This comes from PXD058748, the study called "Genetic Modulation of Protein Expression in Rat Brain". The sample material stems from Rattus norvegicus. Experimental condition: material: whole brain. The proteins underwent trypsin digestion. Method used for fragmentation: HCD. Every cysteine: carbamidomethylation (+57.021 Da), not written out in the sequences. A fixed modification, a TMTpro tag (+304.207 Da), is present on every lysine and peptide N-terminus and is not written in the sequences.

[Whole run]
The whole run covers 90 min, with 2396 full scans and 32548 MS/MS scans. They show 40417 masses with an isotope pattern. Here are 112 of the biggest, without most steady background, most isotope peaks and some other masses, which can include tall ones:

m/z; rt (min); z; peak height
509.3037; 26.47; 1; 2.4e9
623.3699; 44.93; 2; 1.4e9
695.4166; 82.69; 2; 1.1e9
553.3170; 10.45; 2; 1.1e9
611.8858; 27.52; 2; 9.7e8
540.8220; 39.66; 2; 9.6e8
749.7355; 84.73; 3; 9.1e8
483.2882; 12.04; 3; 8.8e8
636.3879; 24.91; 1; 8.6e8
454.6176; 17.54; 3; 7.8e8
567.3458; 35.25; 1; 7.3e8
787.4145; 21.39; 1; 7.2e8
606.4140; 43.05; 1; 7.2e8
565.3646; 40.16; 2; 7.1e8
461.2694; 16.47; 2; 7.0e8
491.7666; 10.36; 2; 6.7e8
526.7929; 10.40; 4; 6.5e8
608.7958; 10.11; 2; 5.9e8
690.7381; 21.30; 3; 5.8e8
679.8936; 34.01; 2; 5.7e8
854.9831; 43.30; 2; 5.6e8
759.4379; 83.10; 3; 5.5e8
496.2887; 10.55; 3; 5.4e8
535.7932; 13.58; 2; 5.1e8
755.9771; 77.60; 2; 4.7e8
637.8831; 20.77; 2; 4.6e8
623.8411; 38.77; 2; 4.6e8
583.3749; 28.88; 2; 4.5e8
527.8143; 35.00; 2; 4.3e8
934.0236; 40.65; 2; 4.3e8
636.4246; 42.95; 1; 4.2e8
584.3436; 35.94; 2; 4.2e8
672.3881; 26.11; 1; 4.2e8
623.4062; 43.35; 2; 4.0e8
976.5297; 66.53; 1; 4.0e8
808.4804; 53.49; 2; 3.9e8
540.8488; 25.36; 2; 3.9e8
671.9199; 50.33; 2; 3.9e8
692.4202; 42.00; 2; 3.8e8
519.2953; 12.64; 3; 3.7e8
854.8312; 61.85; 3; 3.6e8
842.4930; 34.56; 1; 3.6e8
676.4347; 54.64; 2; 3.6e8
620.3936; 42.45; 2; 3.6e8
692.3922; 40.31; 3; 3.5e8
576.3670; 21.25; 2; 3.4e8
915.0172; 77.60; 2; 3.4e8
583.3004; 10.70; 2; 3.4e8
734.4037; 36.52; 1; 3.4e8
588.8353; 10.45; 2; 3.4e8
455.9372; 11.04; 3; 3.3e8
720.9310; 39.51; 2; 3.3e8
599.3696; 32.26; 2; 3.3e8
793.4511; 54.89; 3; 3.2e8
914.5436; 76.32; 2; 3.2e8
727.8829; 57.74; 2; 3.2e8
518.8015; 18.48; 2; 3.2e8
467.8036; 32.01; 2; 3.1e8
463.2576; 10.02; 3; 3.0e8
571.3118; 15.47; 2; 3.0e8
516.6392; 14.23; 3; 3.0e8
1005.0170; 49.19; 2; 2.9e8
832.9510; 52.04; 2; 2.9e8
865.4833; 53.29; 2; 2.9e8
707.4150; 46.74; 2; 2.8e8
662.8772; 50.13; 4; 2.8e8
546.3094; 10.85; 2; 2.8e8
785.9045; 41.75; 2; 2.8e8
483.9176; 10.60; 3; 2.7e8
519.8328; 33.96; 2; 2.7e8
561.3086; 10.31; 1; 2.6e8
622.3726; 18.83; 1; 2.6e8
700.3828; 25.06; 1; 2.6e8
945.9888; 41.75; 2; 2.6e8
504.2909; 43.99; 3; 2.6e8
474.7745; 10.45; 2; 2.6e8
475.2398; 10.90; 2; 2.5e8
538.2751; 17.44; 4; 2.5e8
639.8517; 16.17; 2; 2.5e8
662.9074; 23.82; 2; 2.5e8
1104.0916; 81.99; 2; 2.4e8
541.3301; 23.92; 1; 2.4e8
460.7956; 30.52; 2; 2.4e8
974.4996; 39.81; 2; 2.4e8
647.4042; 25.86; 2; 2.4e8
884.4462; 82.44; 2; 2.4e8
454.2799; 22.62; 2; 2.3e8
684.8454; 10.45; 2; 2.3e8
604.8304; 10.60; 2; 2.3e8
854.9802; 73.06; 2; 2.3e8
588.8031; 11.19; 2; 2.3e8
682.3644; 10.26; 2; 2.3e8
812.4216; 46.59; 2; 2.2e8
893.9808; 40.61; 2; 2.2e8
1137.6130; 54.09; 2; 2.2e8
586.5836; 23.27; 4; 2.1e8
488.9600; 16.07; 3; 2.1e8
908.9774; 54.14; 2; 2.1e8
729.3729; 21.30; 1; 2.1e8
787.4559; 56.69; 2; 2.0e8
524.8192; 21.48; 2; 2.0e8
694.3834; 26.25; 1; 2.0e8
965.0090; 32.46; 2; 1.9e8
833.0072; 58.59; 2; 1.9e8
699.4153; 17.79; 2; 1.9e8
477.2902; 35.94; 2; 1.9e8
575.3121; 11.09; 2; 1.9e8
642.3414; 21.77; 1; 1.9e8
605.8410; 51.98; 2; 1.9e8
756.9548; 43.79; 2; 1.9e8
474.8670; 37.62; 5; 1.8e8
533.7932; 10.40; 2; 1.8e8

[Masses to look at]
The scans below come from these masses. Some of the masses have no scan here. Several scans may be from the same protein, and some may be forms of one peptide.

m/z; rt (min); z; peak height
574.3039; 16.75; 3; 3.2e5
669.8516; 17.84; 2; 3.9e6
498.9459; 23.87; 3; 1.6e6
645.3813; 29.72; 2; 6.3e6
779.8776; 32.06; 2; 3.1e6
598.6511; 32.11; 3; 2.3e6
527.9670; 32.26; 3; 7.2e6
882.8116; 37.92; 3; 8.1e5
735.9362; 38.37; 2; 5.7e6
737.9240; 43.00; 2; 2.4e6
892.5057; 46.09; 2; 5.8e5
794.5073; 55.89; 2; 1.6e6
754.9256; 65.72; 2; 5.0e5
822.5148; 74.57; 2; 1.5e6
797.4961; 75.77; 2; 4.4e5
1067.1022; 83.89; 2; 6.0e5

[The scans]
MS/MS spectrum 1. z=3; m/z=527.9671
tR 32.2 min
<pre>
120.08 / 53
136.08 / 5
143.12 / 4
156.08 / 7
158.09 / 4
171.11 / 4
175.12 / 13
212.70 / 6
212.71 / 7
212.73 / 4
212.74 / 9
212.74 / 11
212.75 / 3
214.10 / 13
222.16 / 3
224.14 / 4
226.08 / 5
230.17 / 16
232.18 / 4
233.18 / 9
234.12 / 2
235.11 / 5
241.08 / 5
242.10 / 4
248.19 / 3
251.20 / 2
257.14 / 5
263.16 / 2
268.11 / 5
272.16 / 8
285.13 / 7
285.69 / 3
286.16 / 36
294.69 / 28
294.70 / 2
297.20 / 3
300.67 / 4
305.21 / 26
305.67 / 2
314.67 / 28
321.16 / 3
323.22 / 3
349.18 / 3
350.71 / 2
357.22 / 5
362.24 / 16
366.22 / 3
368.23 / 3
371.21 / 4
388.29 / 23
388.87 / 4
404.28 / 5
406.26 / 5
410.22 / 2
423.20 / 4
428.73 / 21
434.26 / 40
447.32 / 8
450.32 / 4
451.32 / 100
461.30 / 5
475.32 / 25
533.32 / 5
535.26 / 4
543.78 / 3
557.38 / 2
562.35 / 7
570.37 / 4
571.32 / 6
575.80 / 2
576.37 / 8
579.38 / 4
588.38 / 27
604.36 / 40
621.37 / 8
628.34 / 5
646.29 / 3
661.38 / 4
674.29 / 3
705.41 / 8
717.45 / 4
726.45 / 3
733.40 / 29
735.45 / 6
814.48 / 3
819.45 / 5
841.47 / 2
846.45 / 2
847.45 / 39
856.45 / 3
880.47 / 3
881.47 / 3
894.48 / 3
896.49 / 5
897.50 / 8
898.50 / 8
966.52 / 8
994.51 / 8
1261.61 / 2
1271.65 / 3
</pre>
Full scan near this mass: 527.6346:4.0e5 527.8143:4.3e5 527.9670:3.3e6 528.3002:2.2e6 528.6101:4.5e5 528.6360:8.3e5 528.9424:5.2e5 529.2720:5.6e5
First choice: EHGLDFQK (confidence 99%)
From: Phosphomevalonate kinase (Pmvk, F7FJH6)
Peak annotations: 120.08 (immonium F) | 286.16 (b2(2+)) | 305.21 (intact tag) | 305.67 (b3-H2O(2+)) | 314.67 (b3(2+)) | 371.21 (b4(2+)) | 406.26 (a1) | 423.20 (int HGLD) | 428.73 (b5(2+)) | 434.26 (b1) | 451.32 (y1) | 562.35 (y2-NH3) | 571.32 (b2) | 579.38 (y2) | 628.34 (b3) | 726.45 (y3) | 841.47 (y4) | 856.45 (b5)

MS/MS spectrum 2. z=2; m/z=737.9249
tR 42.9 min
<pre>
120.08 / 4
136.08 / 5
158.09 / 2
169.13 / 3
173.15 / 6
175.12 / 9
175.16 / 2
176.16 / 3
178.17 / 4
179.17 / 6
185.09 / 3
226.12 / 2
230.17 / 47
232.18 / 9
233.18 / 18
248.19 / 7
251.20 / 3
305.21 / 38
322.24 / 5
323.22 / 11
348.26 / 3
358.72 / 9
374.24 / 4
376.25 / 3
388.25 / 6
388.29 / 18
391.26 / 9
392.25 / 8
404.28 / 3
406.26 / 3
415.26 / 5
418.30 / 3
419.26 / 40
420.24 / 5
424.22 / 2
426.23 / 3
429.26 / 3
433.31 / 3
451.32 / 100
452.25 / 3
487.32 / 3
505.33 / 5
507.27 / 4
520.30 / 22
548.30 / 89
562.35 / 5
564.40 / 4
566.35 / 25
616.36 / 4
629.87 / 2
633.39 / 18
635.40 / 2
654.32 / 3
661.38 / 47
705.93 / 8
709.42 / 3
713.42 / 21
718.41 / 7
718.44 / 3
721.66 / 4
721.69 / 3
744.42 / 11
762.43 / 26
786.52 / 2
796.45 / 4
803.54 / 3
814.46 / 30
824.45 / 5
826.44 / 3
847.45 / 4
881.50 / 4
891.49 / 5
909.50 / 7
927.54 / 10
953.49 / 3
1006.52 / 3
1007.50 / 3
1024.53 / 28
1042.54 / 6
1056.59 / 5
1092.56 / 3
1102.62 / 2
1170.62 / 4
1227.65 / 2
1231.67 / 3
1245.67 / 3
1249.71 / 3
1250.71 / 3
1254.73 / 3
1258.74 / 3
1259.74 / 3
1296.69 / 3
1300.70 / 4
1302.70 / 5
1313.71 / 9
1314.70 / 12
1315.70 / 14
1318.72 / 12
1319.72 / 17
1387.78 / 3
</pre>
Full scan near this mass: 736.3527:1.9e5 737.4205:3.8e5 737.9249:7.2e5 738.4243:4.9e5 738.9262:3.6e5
First choice: NEITFDK (confidence 98%)
From: G protein-coupled receptor kinase 3 (Grk3, P26819)
Peak annotations: 120.08 (immonium F) | 305.21 (intact tag) | 391.26 (a1) | 419.26 (b1) | 433.31 (y1-H2O) | 451.32 (y1) | 520.30 (a2) | 548.30 (b2) | 566.35 (y2) | 633.39 (a3) | 661.38 (b3) | 713.42 (y3) | 744.42 (b4-H2O) | 762.43 (b4) | 796.45 (y4-H2O) | 814.46 (y4) | 881.50 (a5) | 891.49 (b5-H2O) | 909.50 (b5) | 927.54 (y5) | 1006.52 (b6-H2O) | 1007.50 (b6-NH3) | 1024.53 (b6) | 1056.59 (y6)

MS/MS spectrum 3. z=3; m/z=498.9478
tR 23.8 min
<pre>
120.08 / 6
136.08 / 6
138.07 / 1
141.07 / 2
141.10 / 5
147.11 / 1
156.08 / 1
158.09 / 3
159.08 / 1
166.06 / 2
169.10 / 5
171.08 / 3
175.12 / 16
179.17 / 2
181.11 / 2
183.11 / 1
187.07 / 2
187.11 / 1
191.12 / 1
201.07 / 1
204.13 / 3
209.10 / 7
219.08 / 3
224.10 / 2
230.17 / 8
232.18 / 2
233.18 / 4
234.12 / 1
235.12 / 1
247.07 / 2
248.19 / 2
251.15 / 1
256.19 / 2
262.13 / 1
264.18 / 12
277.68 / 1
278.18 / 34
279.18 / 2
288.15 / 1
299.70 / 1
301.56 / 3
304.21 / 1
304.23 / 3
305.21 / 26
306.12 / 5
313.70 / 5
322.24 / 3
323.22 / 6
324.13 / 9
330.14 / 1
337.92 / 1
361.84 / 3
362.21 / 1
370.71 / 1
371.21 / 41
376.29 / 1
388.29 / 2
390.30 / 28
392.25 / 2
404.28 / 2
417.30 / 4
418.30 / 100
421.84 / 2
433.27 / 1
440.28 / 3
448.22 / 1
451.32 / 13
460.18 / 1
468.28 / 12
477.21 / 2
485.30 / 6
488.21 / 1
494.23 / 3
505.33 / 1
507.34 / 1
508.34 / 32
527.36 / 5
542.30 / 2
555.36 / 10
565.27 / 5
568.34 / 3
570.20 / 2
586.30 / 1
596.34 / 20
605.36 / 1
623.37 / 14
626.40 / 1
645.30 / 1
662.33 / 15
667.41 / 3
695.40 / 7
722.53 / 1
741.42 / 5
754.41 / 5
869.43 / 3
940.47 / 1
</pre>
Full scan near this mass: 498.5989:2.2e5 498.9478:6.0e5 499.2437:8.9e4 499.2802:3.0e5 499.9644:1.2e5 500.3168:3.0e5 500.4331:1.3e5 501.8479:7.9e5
First choice: IHADMDGK (confidence 99%)
From: Pleckstrin and Sec7 domain containing 3 (Psd3, A0A8I5Y8H6)
Peak annotations: 159.08 (int AD-CO) | 181.11 (int HA-CO) | 187.07 (int AD) | 209.10 (int HA) | 219.08 (int DM-CO) | 247.07 (int DM) | 278.18 (b2(2+)) | 305.21 (intact tag) | 313.70 (b3(2+)) | 324.13 (int HAD) | 362.21 (b4-H2O(2+)) | 371.21 (b4(2+)) | 390.30 (a1) | 418.30 (b1) | 451.32 (y1) | 508.34 (y2) | 527.36 (a2) | 555.36 (b2) | 605.36 (y3-H2O) | 623.37 (y3) | 626.40 (b3) | 741.42 (b4) | 754.41 (y4) | 869.43 (y5) | 940.47 (y6)

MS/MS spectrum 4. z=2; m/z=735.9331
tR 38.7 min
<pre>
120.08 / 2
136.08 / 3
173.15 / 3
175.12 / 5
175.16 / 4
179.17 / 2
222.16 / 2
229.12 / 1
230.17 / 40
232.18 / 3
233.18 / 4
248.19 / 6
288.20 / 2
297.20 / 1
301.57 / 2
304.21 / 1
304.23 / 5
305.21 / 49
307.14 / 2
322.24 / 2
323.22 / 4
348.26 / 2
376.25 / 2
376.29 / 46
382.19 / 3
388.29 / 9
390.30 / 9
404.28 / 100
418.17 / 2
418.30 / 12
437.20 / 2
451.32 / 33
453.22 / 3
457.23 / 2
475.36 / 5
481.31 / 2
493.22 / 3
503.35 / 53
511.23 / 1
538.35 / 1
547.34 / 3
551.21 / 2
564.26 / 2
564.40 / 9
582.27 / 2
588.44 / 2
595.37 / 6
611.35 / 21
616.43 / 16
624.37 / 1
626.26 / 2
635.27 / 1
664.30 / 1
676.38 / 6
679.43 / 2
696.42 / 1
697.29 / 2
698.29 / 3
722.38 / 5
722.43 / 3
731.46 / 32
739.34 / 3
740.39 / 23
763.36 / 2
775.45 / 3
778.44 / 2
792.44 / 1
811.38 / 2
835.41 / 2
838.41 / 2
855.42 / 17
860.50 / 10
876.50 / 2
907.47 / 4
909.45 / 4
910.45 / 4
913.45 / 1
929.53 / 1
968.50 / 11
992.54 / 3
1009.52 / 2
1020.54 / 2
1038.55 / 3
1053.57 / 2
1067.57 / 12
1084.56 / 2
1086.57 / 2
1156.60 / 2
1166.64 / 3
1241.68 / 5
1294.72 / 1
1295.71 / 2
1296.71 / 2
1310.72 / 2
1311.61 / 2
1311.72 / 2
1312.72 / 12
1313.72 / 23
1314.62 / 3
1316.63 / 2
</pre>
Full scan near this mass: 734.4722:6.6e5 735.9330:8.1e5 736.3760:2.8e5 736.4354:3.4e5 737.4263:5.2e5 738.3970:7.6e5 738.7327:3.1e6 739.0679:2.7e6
First choice: LEEVTGSK (confidence 90%)
From: 2-(3-amino-3-carboxypropyl)histidine synthase subunit 2 (Dph2, Q568Y2)
Peak annotations: 305.21 (intact tag) | 390.30 (a1) | 418.30 (b1) | 451.32 (y1) | 538.35 (y2) | 547.34 (b2) | 595.37 (y3) | 676.38 (b3) | 696.42 (y4) | 775.45 (b4) | 876.50 (b5) | 1053.57 (y7)

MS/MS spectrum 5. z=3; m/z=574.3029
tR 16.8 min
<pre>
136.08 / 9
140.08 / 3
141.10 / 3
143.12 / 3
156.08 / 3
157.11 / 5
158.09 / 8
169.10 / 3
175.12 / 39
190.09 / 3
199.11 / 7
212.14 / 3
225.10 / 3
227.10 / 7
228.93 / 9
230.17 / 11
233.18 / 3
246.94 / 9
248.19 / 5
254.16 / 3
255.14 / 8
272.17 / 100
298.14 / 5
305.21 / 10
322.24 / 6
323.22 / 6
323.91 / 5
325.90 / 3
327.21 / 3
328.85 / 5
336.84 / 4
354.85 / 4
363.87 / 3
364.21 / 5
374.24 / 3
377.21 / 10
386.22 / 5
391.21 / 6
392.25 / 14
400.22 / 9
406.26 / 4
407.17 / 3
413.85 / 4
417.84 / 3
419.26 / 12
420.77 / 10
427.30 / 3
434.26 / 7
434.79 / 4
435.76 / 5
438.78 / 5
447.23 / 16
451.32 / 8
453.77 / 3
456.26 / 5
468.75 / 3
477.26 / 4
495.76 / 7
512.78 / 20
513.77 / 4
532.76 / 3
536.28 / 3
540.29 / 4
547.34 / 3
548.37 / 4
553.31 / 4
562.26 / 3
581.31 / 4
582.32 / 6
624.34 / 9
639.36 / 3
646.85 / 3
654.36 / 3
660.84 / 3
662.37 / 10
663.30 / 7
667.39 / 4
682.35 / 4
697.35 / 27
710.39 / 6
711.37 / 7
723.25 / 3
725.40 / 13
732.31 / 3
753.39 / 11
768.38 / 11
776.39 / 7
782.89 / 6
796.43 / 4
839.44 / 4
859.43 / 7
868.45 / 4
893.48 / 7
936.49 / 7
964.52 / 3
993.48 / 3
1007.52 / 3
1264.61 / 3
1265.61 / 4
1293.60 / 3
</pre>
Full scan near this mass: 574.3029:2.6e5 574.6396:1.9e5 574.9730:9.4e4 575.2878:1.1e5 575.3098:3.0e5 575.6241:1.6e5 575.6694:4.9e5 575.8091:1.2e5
First choice: NYDAPEAVREPR (confidence 99%)
From: 85/88 kDa calcium-independent phospholipase A2 (Pla2g6, P97570)
Peak annotations: 136.08 (immonium Y) | 141.10 (int AP-CO) | 157.11 (y1-H2O) | 158.09 (y1-NH3) | 169.10 (int AP) | 175.12 (y1) | 199.11 (int PE-CO) | 227.10 (int PE) | 254.16 (y2-H2O) | 255.14 (y2-NH3) | 272.17 (y2) | 298.14 (int APE) | 305.21 (intact tag) | 327.21 (int AVR) | 364.21 (y6(2+)) | 419.26 (b1) | 456.26 (int EAVR) | 468.75 (y8-NH3(2+)) | 477.26 (y8(2+)) | 512.78 (y9(2+)) | 540.29 (y4-NH3) | 553.31 (int PEAVR) | 582.32 (b2) | 639.36 (y5-NH3) | 660.84 (b9(2+)) | 682.35 (int PEAVRE) | 697.35 (b3) | 710.39 (y6-NH3) | 768.38 (b4) | 839.44 (y7-NH3) | 936.49 (y8-NH3) | 1007.52 (y9-NH3)

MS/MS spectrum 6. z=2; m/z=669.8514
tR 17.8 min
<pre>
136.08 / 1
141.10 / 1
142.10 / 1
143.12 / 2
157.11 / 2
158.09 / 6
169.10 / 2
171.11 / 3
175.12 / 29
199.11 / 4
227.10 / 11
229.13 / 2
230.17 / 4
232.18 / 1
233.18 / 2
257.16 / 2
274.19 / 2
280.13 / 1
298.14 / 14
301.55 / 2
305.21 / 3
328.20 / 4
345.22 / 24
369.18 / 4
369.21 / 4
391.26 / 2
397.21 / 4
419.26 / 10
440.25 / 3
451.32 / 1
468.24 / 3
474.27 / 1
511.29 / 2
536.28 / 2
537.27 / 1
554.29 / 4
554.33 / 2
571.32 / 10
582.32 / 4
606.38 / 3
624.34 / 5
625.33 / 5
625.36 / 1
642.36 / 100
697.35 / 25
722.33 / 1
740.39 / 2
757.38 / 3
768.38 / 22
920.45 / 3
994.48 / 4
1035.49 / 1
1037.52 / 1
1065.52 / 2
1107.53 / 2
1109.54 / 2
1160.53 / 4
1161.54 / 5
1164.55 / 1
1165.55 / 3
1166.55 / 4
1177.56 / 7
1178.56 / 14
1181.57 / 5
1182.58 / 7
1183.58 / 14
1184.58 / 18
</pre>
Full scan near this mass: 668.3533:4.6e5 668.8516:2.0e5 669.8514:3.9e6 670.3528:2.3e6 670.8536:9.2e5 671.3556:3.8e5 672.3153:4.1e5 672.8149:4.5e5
Compared with scan 5, this peptide measures about 382.20 Da lighter. Shared peaks include scan 5's b1, b2, b3, b4 and y1.
First choice: NYDAPEAVR (confidence 99%)
From: 85/88 kDa calcium-independent phospholipase A2 (Pla2g6, P97570)
Peak annotations: 136.08 (immonium Y) | 141.10 (int AP-CO) | 143.12 (int AV-CO) | 157.11 (y1-H2O) | 158.09 (y1-NH3) | 169.10 (int AP) | 171.11 (int AV) | 175.12 (y1) | 199.11 (int PE-CO) | 227.10 (int PE) | 257.16 (y2-NH3) | 274.19 (y2) | 280.13 (int APE-H2O) | 298.14 (int APE) | 305.21 (intact tag) | 328.20 (y3-NH3) | 345.22 (y3) | 369.18 (int APEA) | 391.26 (a1) | 397.21 (int PEAV) | 419.26 (b1) | 474.27 (y4) | 554.29 (y5-NH3) | 554.33 (a2) | 571.32 (y5) | 582.32 (b2) | 624.34 (y6-H2O) | 625.33 (y6-NH3) | 642.36 (y6) | 697.35 (b3) | 740.39 (a4) | 757.38 (y7) | 768.38 (b4) | 920.45 (y8) | 994.48 (b6) | 1037.52 (a7) | 1065.52 (b7)

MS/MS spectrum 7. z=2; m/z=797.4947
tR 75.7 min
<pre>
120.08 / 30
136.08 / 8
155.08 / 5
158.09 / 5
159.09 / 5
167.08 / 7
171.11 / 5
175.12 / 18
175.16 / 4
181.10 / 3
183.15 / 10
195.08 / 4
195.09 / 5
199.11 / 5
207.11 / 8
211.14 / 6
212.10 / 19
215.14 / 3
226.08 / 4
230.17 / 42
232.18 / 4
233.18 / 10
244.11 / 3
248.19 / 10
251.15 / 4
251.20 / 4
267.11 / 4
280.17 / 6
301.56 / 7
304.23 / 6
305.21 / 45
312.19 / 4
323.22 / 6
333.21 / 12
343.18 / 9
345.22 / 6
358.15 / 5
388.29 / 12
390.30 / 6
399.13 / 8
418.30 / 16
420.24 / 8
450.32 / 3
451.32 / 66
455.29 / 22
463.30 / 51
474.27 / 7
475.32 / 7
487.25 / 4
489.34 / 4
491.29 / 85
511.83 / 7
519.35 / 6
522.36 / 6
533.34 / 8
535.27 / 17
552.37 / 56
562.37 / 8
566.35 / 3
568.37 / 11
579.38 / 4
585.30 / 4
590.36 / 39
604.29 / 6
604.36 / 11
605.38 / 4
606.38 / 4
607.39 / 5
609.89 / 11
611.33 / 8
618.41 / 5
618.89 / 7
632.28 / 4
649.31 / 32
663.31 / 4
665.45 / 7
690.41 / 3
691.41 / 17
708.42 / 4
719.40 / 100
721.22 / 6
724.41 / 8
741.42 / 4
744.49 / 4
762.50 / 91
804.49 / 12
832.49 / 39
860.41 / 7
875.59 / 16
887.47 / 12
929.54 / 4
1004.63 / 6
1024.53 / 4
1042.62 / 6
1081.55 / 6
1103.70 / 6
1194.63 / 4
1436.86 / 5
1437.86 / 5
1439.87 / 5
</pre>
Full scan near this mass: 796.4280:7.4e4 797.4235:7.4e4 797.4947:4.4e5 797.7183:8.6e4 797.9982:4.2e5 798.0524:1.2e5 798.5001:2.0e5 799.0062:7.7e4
First choice: WVELPITK (confidence 99%)
From: RCR-type E3 ubiquitin transferase (Mycbp2, A0A8I6A2N3)
Peak annotations: 159.09 (immonium W) | 183.15 (int LP-CO) | 211.14 (int LP) | 215.14 (int IT) | 305.21 (intact tag) | 312.19 (int PIT) | 451.32 (y1) | 463.30 (a1) | 491.29 (b1) | 552.37 (y2) | 562.37 (a2) | 590.36 (b2) | 665.45 (y3) | 691.41 (a3) | 719.40 (b3) | 744.49 (y4-H2O) | 762.50 (y4) | 804.49 (a4) | 832.49 (b4) | 875.59 (y5) | 929.54 (b5) | 1004.63 (y6) | 1042.62 (b6) | 1103.70 (y7)

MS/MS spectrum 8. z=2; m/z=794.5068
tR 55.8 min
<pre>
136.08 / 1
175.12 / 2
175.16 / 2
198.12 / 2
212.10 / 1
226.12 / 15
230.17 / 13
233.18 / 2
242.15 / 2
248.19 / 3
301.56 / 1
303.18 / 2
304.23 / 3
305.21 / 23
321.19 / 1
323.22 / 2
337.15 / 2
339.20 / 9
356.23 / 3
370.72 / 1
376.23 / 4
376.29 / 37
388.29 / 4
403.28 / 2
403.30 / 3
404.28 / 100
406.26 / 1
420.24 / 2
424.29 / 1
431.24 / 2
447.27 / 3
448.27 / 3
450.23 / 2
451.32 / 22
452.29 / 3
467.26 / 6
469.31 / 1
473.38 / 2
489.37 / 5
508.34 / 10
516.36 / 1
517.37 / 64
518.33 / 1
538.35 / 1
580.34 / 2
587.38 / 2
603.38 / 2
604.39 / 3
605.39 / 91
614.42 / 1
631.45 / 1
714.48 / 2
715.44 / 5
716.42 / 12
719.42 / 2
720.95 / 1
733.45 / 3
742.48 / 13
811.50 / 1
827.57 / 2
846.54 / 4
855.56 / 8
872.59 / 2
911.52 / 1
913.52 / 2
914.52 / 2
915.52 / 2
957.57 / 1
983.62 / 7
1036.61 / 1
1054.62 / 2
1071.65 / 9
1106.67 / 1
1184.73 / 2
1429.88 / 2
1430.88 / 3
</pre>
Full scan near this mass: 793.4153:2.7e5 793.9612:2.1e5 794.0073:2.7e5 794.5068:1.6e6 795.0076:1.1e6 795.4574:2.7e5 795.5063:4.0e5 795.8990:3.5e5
First choice: VLPQLQPGK (confidence 99%)
From: Guanylate cyclase soluble subunit beta-1 (Gucy1b1, P20595)
Peak annotations: 198.12 (int PQ-CO) | 226.12 (int PQ) | 242.15 (int QL) | 305.21 (intact tag) | 339.20 (int LPQ) | 376.29 (a1) | 404.28 (b1) | 451.32 (y1) | 452.29 (int LPQL) | 467.26 (int PQLQ) | 489.37 (a2) | 508.34 (y2) | 517.37 (b2) | 587.38 (y3-H2O) | 605.39 (y3) | 614.42 (b3) | 714.48 (a4) | 715.44 (y4-H2O) | 716.42 (y4-NH3) | 733.45 (y4) | 742.48 (b4) | 827.57 (a5) | 846.54 (y5) | 855.56 (b5) | 957.57 (y6-NH3) | 983.62 (b6) | 1054.62 (y7-NH3) | 1071.65 (y7) | 1184.73 (y8)

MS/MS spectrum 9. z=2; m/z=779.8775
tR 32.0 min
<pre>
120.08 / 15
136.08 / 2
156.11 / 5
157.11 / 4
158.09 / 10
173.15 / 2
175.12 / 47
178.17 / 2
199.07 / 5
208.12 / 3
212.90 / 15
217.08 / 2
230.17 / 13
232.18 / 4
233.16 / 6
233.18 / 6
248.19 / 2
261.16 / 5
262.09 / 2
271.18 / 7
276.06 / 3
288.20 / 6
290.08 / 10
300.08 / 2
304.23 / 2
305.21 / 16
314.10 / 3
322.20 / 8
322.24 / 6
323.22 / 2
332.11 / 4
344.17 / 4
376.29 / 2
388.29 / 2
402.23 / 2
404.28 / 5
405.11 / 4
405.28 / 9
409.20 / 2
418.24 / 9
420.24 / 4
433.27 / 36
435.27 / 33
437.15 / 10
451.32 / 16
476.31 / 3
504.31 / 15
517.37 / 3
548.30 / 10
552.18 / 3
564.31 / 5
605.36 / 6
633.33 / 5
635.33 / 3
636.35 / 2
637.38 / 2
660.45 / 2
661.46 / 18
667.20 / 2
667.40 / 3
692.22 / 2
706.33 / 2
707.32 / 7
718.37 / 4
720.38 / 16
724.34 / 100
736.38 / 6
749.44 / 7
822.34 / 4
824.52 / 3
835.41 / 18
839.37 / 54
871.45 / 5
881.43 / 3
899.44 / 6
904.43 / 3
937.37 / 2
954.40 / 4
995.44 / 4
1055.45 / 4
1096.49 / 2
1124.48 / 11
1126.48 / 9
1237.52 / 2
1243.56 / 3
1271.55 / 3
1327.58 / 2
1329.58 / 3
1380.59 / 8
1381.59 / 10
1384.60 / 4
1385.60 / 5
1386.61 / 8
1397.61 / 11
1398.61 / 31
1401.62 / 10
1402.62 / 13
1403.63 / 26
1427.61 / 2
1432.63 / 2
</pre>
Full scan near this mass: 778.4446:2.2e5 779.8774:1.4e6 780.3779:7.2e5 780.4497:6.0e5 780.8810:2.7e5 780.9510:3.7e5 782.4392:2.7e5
First choice: QATDDCEFLR (confidence 99%)
From: Huntingtin interacting protein 1 (Hip1, A0ABK0LGQ7)
Peak annotations: 120.08 (immonium F) | 157.11 (y1-H2O) | 158.09 (y1-NH3) | 175.12 (y1) | 199.07 (int TD-H2O) | 217.08 (int TD) | 233.16 (int FL-CO) | 261.16 (int FL) | 262.09 (int CE-CO) | 271.18 (y2-NH3) | 276.06 (int DC) | 288.20 (y2) | 290.08 (int CE) | 305.21 (intact tag) | 314.10 (int TDD-H2O) | 332.11 (int TDD) | 405.11 (int DCE) | 405.28 (a1) | 418.24 (y3-NH3) | 433.27 (b1) | 435.27 (y3) | 437.15 (int CEF) | 476.31 (a2) | 504.31 (b2) | 552.18 (int DCEF) | 564.31 (y4) | 605.36 (b3) | 706.33 (y5-H2O) | 707.32 (y5-NH3) | 720.38 (b4) | 724.34 (y5) | 822.34 (y6-NH3) | 835.41 (b5) | 839.37 (y6) | 937.37 (y7-NH3) | 954.40 (y7) | 995.44 (b6) | 1055.45 (y8) | 1096.49 (a7) | 1124.48 (b7) | 1126.48 (y9) | 1243.56 (a8) | 1271.55 (b8)

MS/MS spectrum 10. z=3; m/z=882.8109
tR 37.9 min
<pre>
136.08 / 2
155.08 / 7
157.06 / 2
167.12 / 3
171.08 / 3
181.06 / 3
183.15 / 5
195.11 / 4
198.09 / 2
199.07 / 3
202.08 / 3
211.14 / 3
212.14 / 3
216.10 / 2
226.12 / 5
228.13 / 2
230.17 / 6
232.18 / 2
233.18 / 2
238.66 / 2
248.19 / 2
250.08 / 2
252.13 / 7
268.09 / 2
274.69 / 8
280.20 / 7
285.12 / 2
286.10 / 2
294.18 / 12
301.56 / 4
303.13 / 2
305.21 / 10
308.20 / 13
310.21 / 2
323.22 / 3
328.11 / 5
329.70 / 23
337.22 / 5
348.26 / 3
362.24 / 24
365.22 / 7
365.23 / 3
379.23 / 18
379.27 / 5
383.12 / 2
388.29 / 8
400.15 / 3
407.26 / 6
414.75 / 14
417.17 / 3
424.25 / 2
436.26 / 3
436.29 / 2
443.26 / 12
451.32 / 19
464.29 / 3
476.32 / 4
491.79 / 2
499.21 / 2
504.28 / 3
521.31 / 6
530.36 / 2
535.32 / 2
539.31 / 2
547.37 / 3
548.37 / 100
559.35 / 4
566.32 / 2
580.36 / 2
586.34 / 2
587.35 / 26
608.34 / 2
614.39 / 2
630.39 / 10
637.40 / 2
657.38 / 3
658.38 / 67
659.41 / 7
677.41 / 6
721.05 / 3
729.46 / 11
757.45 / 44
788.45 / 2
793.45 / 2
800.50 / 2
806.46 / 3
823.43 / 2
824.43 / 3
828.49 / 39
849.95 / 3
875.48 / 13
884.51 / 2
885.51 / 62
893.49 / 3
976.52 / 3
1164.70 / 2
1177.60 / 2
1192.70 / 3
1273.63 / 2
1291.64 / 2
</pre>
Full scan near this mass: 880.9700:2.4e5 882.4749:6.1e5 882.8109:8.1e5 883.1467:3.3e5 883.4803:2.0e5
First choice: GPQAVAGPPLVNSNM(ox)SEEPK (confidence 90%)
From: Annexin (Anxa11, A0ABK0LL21)
Peak annotations: 155.08 (int GP) | 167.12 (int PP-CO) | 183.15 (int PL-CO) | 195.11 (int PP) | 202.08 (int NS) | 211.14 (int PL) | 226.12 (int PQ) | 228.13 (int VAG) | 252.13 (int GPP) | 274.69 (y2(2+)) | 305.21 (intact tag) | 308.20 (int PPL) | 310.21 (int PLV) | 362.24 (b1) | 365.22 (int GPPL) | 407.26 (int PPLV) | 424.25 (int PLVN) | 451.32 (y1) | 521.31 (int PPLVN) | 530.36 (y2-H2O) | 548.37 (y2) | 559.35 (a3) | 587.35 (b3) | 608.34 (int PPLVNS) | 630.39 (a4) | 658.38 (b4) | 659.41 (y3-H2O) | 677.41 (y3) | 729.46 (a5) | 757.45 (b5) | 788.45 (y4-H2O) | 800.50 (a6) | 806.46 (y4) | 828.49 (b6) | 875.48 (y5-H2O) | 885.51 (b7) | 893.49 (y5) | 976.52 (y6-CH4SO) | 1164.70 (a10) | 1177.60 (y8-CH4SO) | 1192.70 (b10) | 1291.64 (y9-CH4SO)

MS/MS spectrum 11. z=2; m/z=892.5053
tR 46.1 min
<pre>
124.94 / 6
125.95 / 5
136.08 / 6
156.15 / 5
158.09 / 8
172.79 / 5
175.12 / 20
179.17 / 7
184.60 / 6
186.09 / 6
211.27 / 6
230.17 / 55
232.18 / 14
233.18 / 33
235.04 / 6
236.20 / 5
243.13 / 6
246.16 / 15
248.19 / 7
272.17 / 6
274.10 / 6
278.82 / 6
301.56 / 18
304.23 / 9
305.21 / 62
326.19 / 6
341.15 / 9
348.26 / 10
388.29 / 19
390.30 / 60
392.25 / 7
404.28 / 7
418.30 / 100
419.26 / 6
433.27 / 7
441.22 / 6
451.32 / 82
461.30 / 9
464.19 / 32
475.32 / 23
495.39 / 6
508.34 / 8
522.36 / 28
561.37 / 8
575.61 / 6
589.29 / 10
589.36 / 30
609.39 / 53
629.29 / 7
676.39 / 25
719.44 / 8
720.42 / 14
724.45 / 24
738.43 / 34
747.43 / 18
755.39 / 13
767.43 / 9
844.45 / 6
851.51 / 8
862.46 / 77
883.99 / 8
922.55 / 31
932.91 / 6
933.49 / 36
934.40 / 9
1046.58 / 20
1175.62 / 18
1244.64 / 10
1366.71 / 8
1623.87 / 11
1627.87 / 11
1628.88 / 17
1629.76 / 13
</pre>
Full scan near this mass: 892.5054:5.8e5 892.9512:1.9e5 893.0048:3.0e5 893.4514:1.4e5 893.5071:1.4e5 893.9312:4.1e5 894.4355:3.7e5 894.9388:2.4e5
First choice: LGNSADALESAK (confidence 99%)
From: Peroxisomal biogenesis factor 11 beta (Pex11b, Q4KM24)
Peak annotations: 243.13 (int LE) | 274.10 (int SAD) | 305.21 (intact tag) | 390.30 (a1) | 418.30 (b1) | 451.32 (y1) | 475.32 (b2) | 522.36 (y2) | 561.37 (a3) | 589.36 (b3) | 609.39 (y3) | 676.39 (b4) | 719.44 (a5) | 720.42 (y4-H2O) | 738.43 (y4) | 747.43 (b5) | 844.45 (b6-H2O) | 851.51 (y5) | 862.46 (b6) | 883.99 (precursor-NH3(2+)) | 922.55 (y6) | 933.49 (b7) | 1046.58 (b8) | 1175.62 (b9) | 1244.64 (b10-H2O) | 1366.71 (y11)

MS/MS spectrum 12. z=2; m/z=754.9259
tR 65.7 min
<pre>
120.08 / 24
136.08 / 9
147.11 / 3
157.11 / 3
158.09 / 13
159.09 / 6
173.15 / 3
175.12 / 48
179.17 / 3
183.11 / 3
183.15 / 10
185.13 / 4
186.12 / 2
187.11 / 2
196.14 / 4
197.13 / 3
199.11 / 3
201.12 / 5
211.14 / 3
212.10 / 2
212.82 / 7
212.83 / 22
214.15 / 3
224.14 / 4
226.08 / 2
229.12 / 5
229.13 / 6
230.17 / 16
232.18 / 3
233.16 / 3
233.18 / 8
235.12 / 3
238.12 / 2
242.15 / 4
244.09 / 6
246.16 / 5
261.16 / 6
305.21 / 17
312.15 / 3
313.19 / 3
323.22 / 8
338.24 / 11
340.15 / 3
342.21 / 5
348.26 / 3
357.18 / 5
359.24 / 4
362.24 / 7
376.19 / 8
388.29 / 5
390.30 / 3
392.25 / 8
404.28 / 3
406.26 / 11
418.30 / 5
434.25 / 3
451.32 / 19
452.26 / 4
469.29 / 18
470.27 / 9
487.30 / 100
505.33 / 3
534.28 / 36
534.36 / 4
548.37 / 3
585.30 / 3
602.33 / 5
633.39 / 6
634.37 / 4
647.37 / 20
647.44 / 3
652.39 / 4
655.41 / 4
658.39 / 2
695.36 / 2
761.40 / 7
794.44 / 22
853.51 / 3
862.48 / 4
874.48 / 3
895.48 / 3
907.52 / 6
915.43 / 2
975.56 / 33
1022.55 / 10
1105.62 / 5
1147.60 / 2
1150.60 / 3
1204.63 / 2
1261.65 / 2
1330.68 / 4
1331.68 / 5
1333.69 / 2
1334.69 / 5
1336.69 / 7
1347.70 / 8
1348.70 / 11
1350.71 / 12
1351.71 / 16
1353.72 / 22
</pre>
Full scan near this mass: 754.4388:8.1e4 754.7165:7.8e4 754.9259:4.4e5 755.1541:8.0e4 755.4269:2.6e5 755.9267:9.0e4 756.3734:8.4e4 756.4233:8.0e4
First choice: GGDIFLDQLAR (confidence 99%)
From: E3 ubiquitin-protein ligase (Hectd1, D3ZLS5)
Peak annotations: 120.08 (immonium F) | 157.11 (y1-H2O) | 158.09 (y1-NH3) | 175.12 (y1) | 185.13 (int LA) | 201.12 (int DI-CO) | 214.15 (int QL-CO) | 229.12 (int DI) | 229.13 (y2-NH3) | 233.16 (int IF-CO) | 242.15 (int QL) | 244.09 (int DQ) | 246.16 (y2) | 261.16 (int IF) | 305.21 (intact tag) | 313.19 (int QLA) | 342.21 (y3-NH3) | 357.18 (int LDQ) | 359.24 (y3) | 362.24 (b1) | 376.19 (int DIF) | 469.29 (y4-H2O) | 470.27 (y4-NH3) | 487.30 (y4) | 534.28 (b3) | 585.30 (y5-NH3) | 602.33 (y5) | 647.37 (b4) | 794.44 (b5) | 862.48 (y7) | 907.52 (b6) | 975.56 (y8) | 1022.55 (b7) | 1147.60 (y10) | 1150.60 (b8)

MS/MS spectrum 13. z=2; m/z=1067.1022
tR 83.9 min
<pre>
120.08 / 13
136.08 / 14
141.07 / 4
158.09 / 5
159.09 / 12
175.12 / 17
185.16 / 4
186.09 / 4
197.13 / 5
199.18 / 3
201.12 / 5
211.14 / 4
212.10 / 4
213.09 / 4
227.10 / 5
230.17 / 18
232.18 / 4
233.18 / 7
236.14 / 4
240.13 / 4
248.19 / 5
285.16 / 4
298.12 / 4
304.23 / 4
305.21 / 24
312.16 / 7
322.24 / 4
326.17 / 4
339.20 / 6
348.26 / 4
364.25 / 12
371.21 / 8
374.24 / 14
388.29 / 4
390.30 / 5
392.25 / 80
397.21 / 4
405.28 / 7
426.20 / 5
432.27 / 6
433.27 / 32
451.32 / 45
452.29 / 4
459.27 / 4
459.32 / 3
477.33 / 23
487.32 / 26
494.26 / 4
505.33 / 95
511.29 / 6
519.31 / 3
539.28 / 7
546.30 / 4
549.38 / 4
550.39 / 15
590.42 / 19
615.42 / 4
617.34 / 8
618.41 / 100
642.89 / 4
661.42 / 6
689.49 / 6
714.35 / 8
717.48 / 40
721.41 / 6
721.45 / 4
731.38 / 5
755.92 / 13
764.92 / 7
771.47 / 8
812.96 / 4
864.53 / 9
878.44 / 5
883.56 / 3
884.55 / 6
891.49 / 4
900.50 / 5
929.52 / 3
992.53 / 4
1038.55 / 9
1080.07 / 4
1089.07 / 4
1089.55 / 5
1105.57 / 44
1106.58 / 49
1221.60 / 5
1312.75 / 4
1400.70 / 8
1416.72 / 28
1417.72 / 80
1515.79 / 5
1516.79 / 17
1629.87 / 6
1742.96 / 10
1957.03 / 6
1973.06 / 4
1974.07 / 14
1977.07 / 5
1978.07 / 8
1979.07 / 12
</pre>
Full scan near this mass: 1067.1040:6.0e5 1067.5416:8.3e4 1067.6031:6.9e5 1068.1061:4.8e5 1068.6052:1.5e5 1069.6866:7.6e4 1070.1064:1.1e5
First choice: SLLVPVDNIFNASQGVR (confidence 99%)
From: RCR-type E3 ubiquitin transferase (Mycbp2, A0A8I6A2N3)
Peak annotations: 120.08 (immonium F) | 158.09 (y1-NH3) | 175.12 (y1) | 186.09 (int NA) | 197.13 (int VP) | 285.16 (int QGV) | 305.21 (intact tag) | 312.16 (int PVD) | 364.25 (a1) | 392.25 (b1) | 426.20 (int PVDN) | 459.27 (y4) | 477.33 (a2) | 487.32 (b2-H2O) | 505.33 (b2) | 539.28 (int PVDNI) | 546.30 (y5) | 590.42 (a3) | 617.34 (y6) | 618.41 (b3) | 689.49 (a4) | 714.35 (y7-NH3) | 717.48 (b4) | 731.38 (y7) | 878.44 (y8) | 1105.57 (y10) | 1106.58 (y10 iso1) | 1416.72 (y13) | 1515.79 (y14)

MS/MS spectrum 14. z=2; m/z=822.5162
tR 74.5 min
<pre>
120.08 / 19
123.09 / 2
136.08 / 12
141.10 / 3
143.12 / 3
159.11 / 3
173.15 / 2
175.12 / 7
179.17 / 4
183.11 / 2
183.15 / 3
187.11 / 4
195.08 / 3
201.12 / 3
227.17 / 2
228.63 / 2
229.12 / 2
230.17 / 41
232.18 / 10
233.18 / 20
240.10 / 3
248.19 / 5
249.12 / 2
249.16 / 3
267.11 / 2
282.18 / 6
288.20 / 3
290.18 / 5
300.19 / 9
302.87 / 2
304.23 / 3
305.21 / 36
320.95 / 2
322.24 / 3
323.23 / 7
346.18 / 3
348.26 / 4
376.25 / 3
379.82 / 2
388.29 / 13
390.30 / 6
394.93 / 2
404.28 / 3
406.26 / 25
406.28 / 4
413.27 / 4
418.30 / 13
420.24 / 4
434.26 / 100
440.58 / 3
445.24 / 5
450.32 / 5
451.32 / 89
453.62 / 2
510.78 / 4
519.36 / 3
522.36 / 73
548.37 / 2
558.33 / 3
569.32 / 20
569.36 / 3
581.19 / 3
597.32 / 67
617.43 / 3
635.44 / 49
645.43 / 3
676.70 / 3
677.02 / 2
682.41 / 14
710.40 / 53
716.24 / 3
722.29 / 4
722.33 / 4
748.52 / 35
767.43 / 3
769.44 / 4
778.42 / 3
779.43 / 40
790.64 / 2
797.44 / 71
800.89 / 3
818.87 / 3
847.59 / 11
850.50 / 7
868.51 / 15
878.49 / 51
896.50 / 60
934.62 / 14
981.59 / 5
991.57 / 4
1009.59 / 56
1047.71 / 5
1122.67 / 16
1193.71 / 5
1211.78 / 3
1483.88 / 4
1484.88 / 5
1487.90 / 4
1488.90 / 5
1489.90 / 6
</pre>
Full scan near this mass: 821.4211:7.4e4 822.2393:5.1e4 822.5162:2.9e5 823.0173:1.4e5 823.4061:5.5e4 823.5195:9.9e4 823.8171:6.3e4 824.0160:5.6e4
First choice: EYLSVIIAK (confidence 99%)
From: Contactin associated protein family member 4 (Cntnap4, A0ABK0L7V6)
Peak annotations: 136.08 (immonium Y) | 159.11 (int SV-CO) | 183.11 (int LS-H2O) | 187.11 (int SV) | 201.12 (int LS) | 227.17 (int II) | 282.18 (int LSV-H2O) | 300.19 (int LSV) | 305.21 (intact tag) | 406.26 (a1) | 413.27 (int LSVI) | 434.26 (b1) | 451.32 (y1) | 522.36 (y2) | 569.32 (a2) | 597.32 (b2) | 617.43 (y3-H2O) | 635.44 (y3) | 682.41 (a3) | 710.40 (b3) | 748.52 (y4) | 769.44 (a4) | 779.43 (b4-H2O) | 797.44 (b4) | 847.59 (y5) | 868.51 (a5) | 878.49 (b5-H2O) | 896.50 (b5) | 934.62 (y6) | 981.59 (a6) | 991.57 (b6-H2O) | 1009.59 (b6) | 1047.71 (y7) | 1122.67 (b7) | 1193.71 (b8)

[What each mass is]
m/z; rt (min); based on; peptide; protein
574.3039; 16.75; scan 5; NYDAPEAVREPR; Pla2g6
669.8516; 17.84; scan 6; NYDAPEAVR; Pla2g6
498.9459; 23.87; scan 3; IHADMDGK; Psd3
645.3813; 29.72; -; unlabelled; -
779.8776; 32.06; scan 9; QATDDCEFLR; Hip1
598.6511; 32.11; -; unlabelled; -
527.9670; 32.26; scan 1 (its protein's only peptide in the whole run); EHGLDFQK; Pmvk (rests on one peptide)
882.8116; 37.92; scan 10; GPQAVAGPPLVNSNM(ox)SEEPK; Anxa11
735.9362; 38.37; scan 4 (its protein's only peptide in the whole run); LEEVTGSK; Dph2 (rests on one peptide)
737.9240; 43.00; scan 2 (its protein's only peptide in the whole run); NEITFDK; Grk3 (rests on one peptide)
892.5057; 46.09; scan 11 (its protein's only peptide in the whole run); LGNSADALESAK; Pex11b (rests on one peptide)
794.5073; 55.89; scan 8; VLPQLQPGK; Gucy1b1
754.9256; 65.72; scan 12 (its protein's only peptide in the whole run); GGDIFLDQLAR; Hectd1 (rests on one peptide)
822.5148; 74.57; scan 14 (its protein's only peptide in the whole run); EYLSVIIAK; Cntnap4 (rests on one peptide)
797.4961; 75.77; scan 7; WVELPITK; Mycbp2
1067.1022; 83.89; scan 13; SLLVPVDNIFNASQGVR; Mycbp2

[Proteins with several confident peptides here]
- Scans 5 and 6: 2 peptides of 85/88 kDa calcium-independent phospholipase A2 (Pla2g6, P97570). These scans cover residues 602-613 of its 807 residues.
- Scans 7 and 13: 2 peptides of RCR-type E3 ubiquitin transferase (Mycbp2, A0A8I6A2N3). These scans cover residues 687-694 and 2661-2677 of its 4865 residues.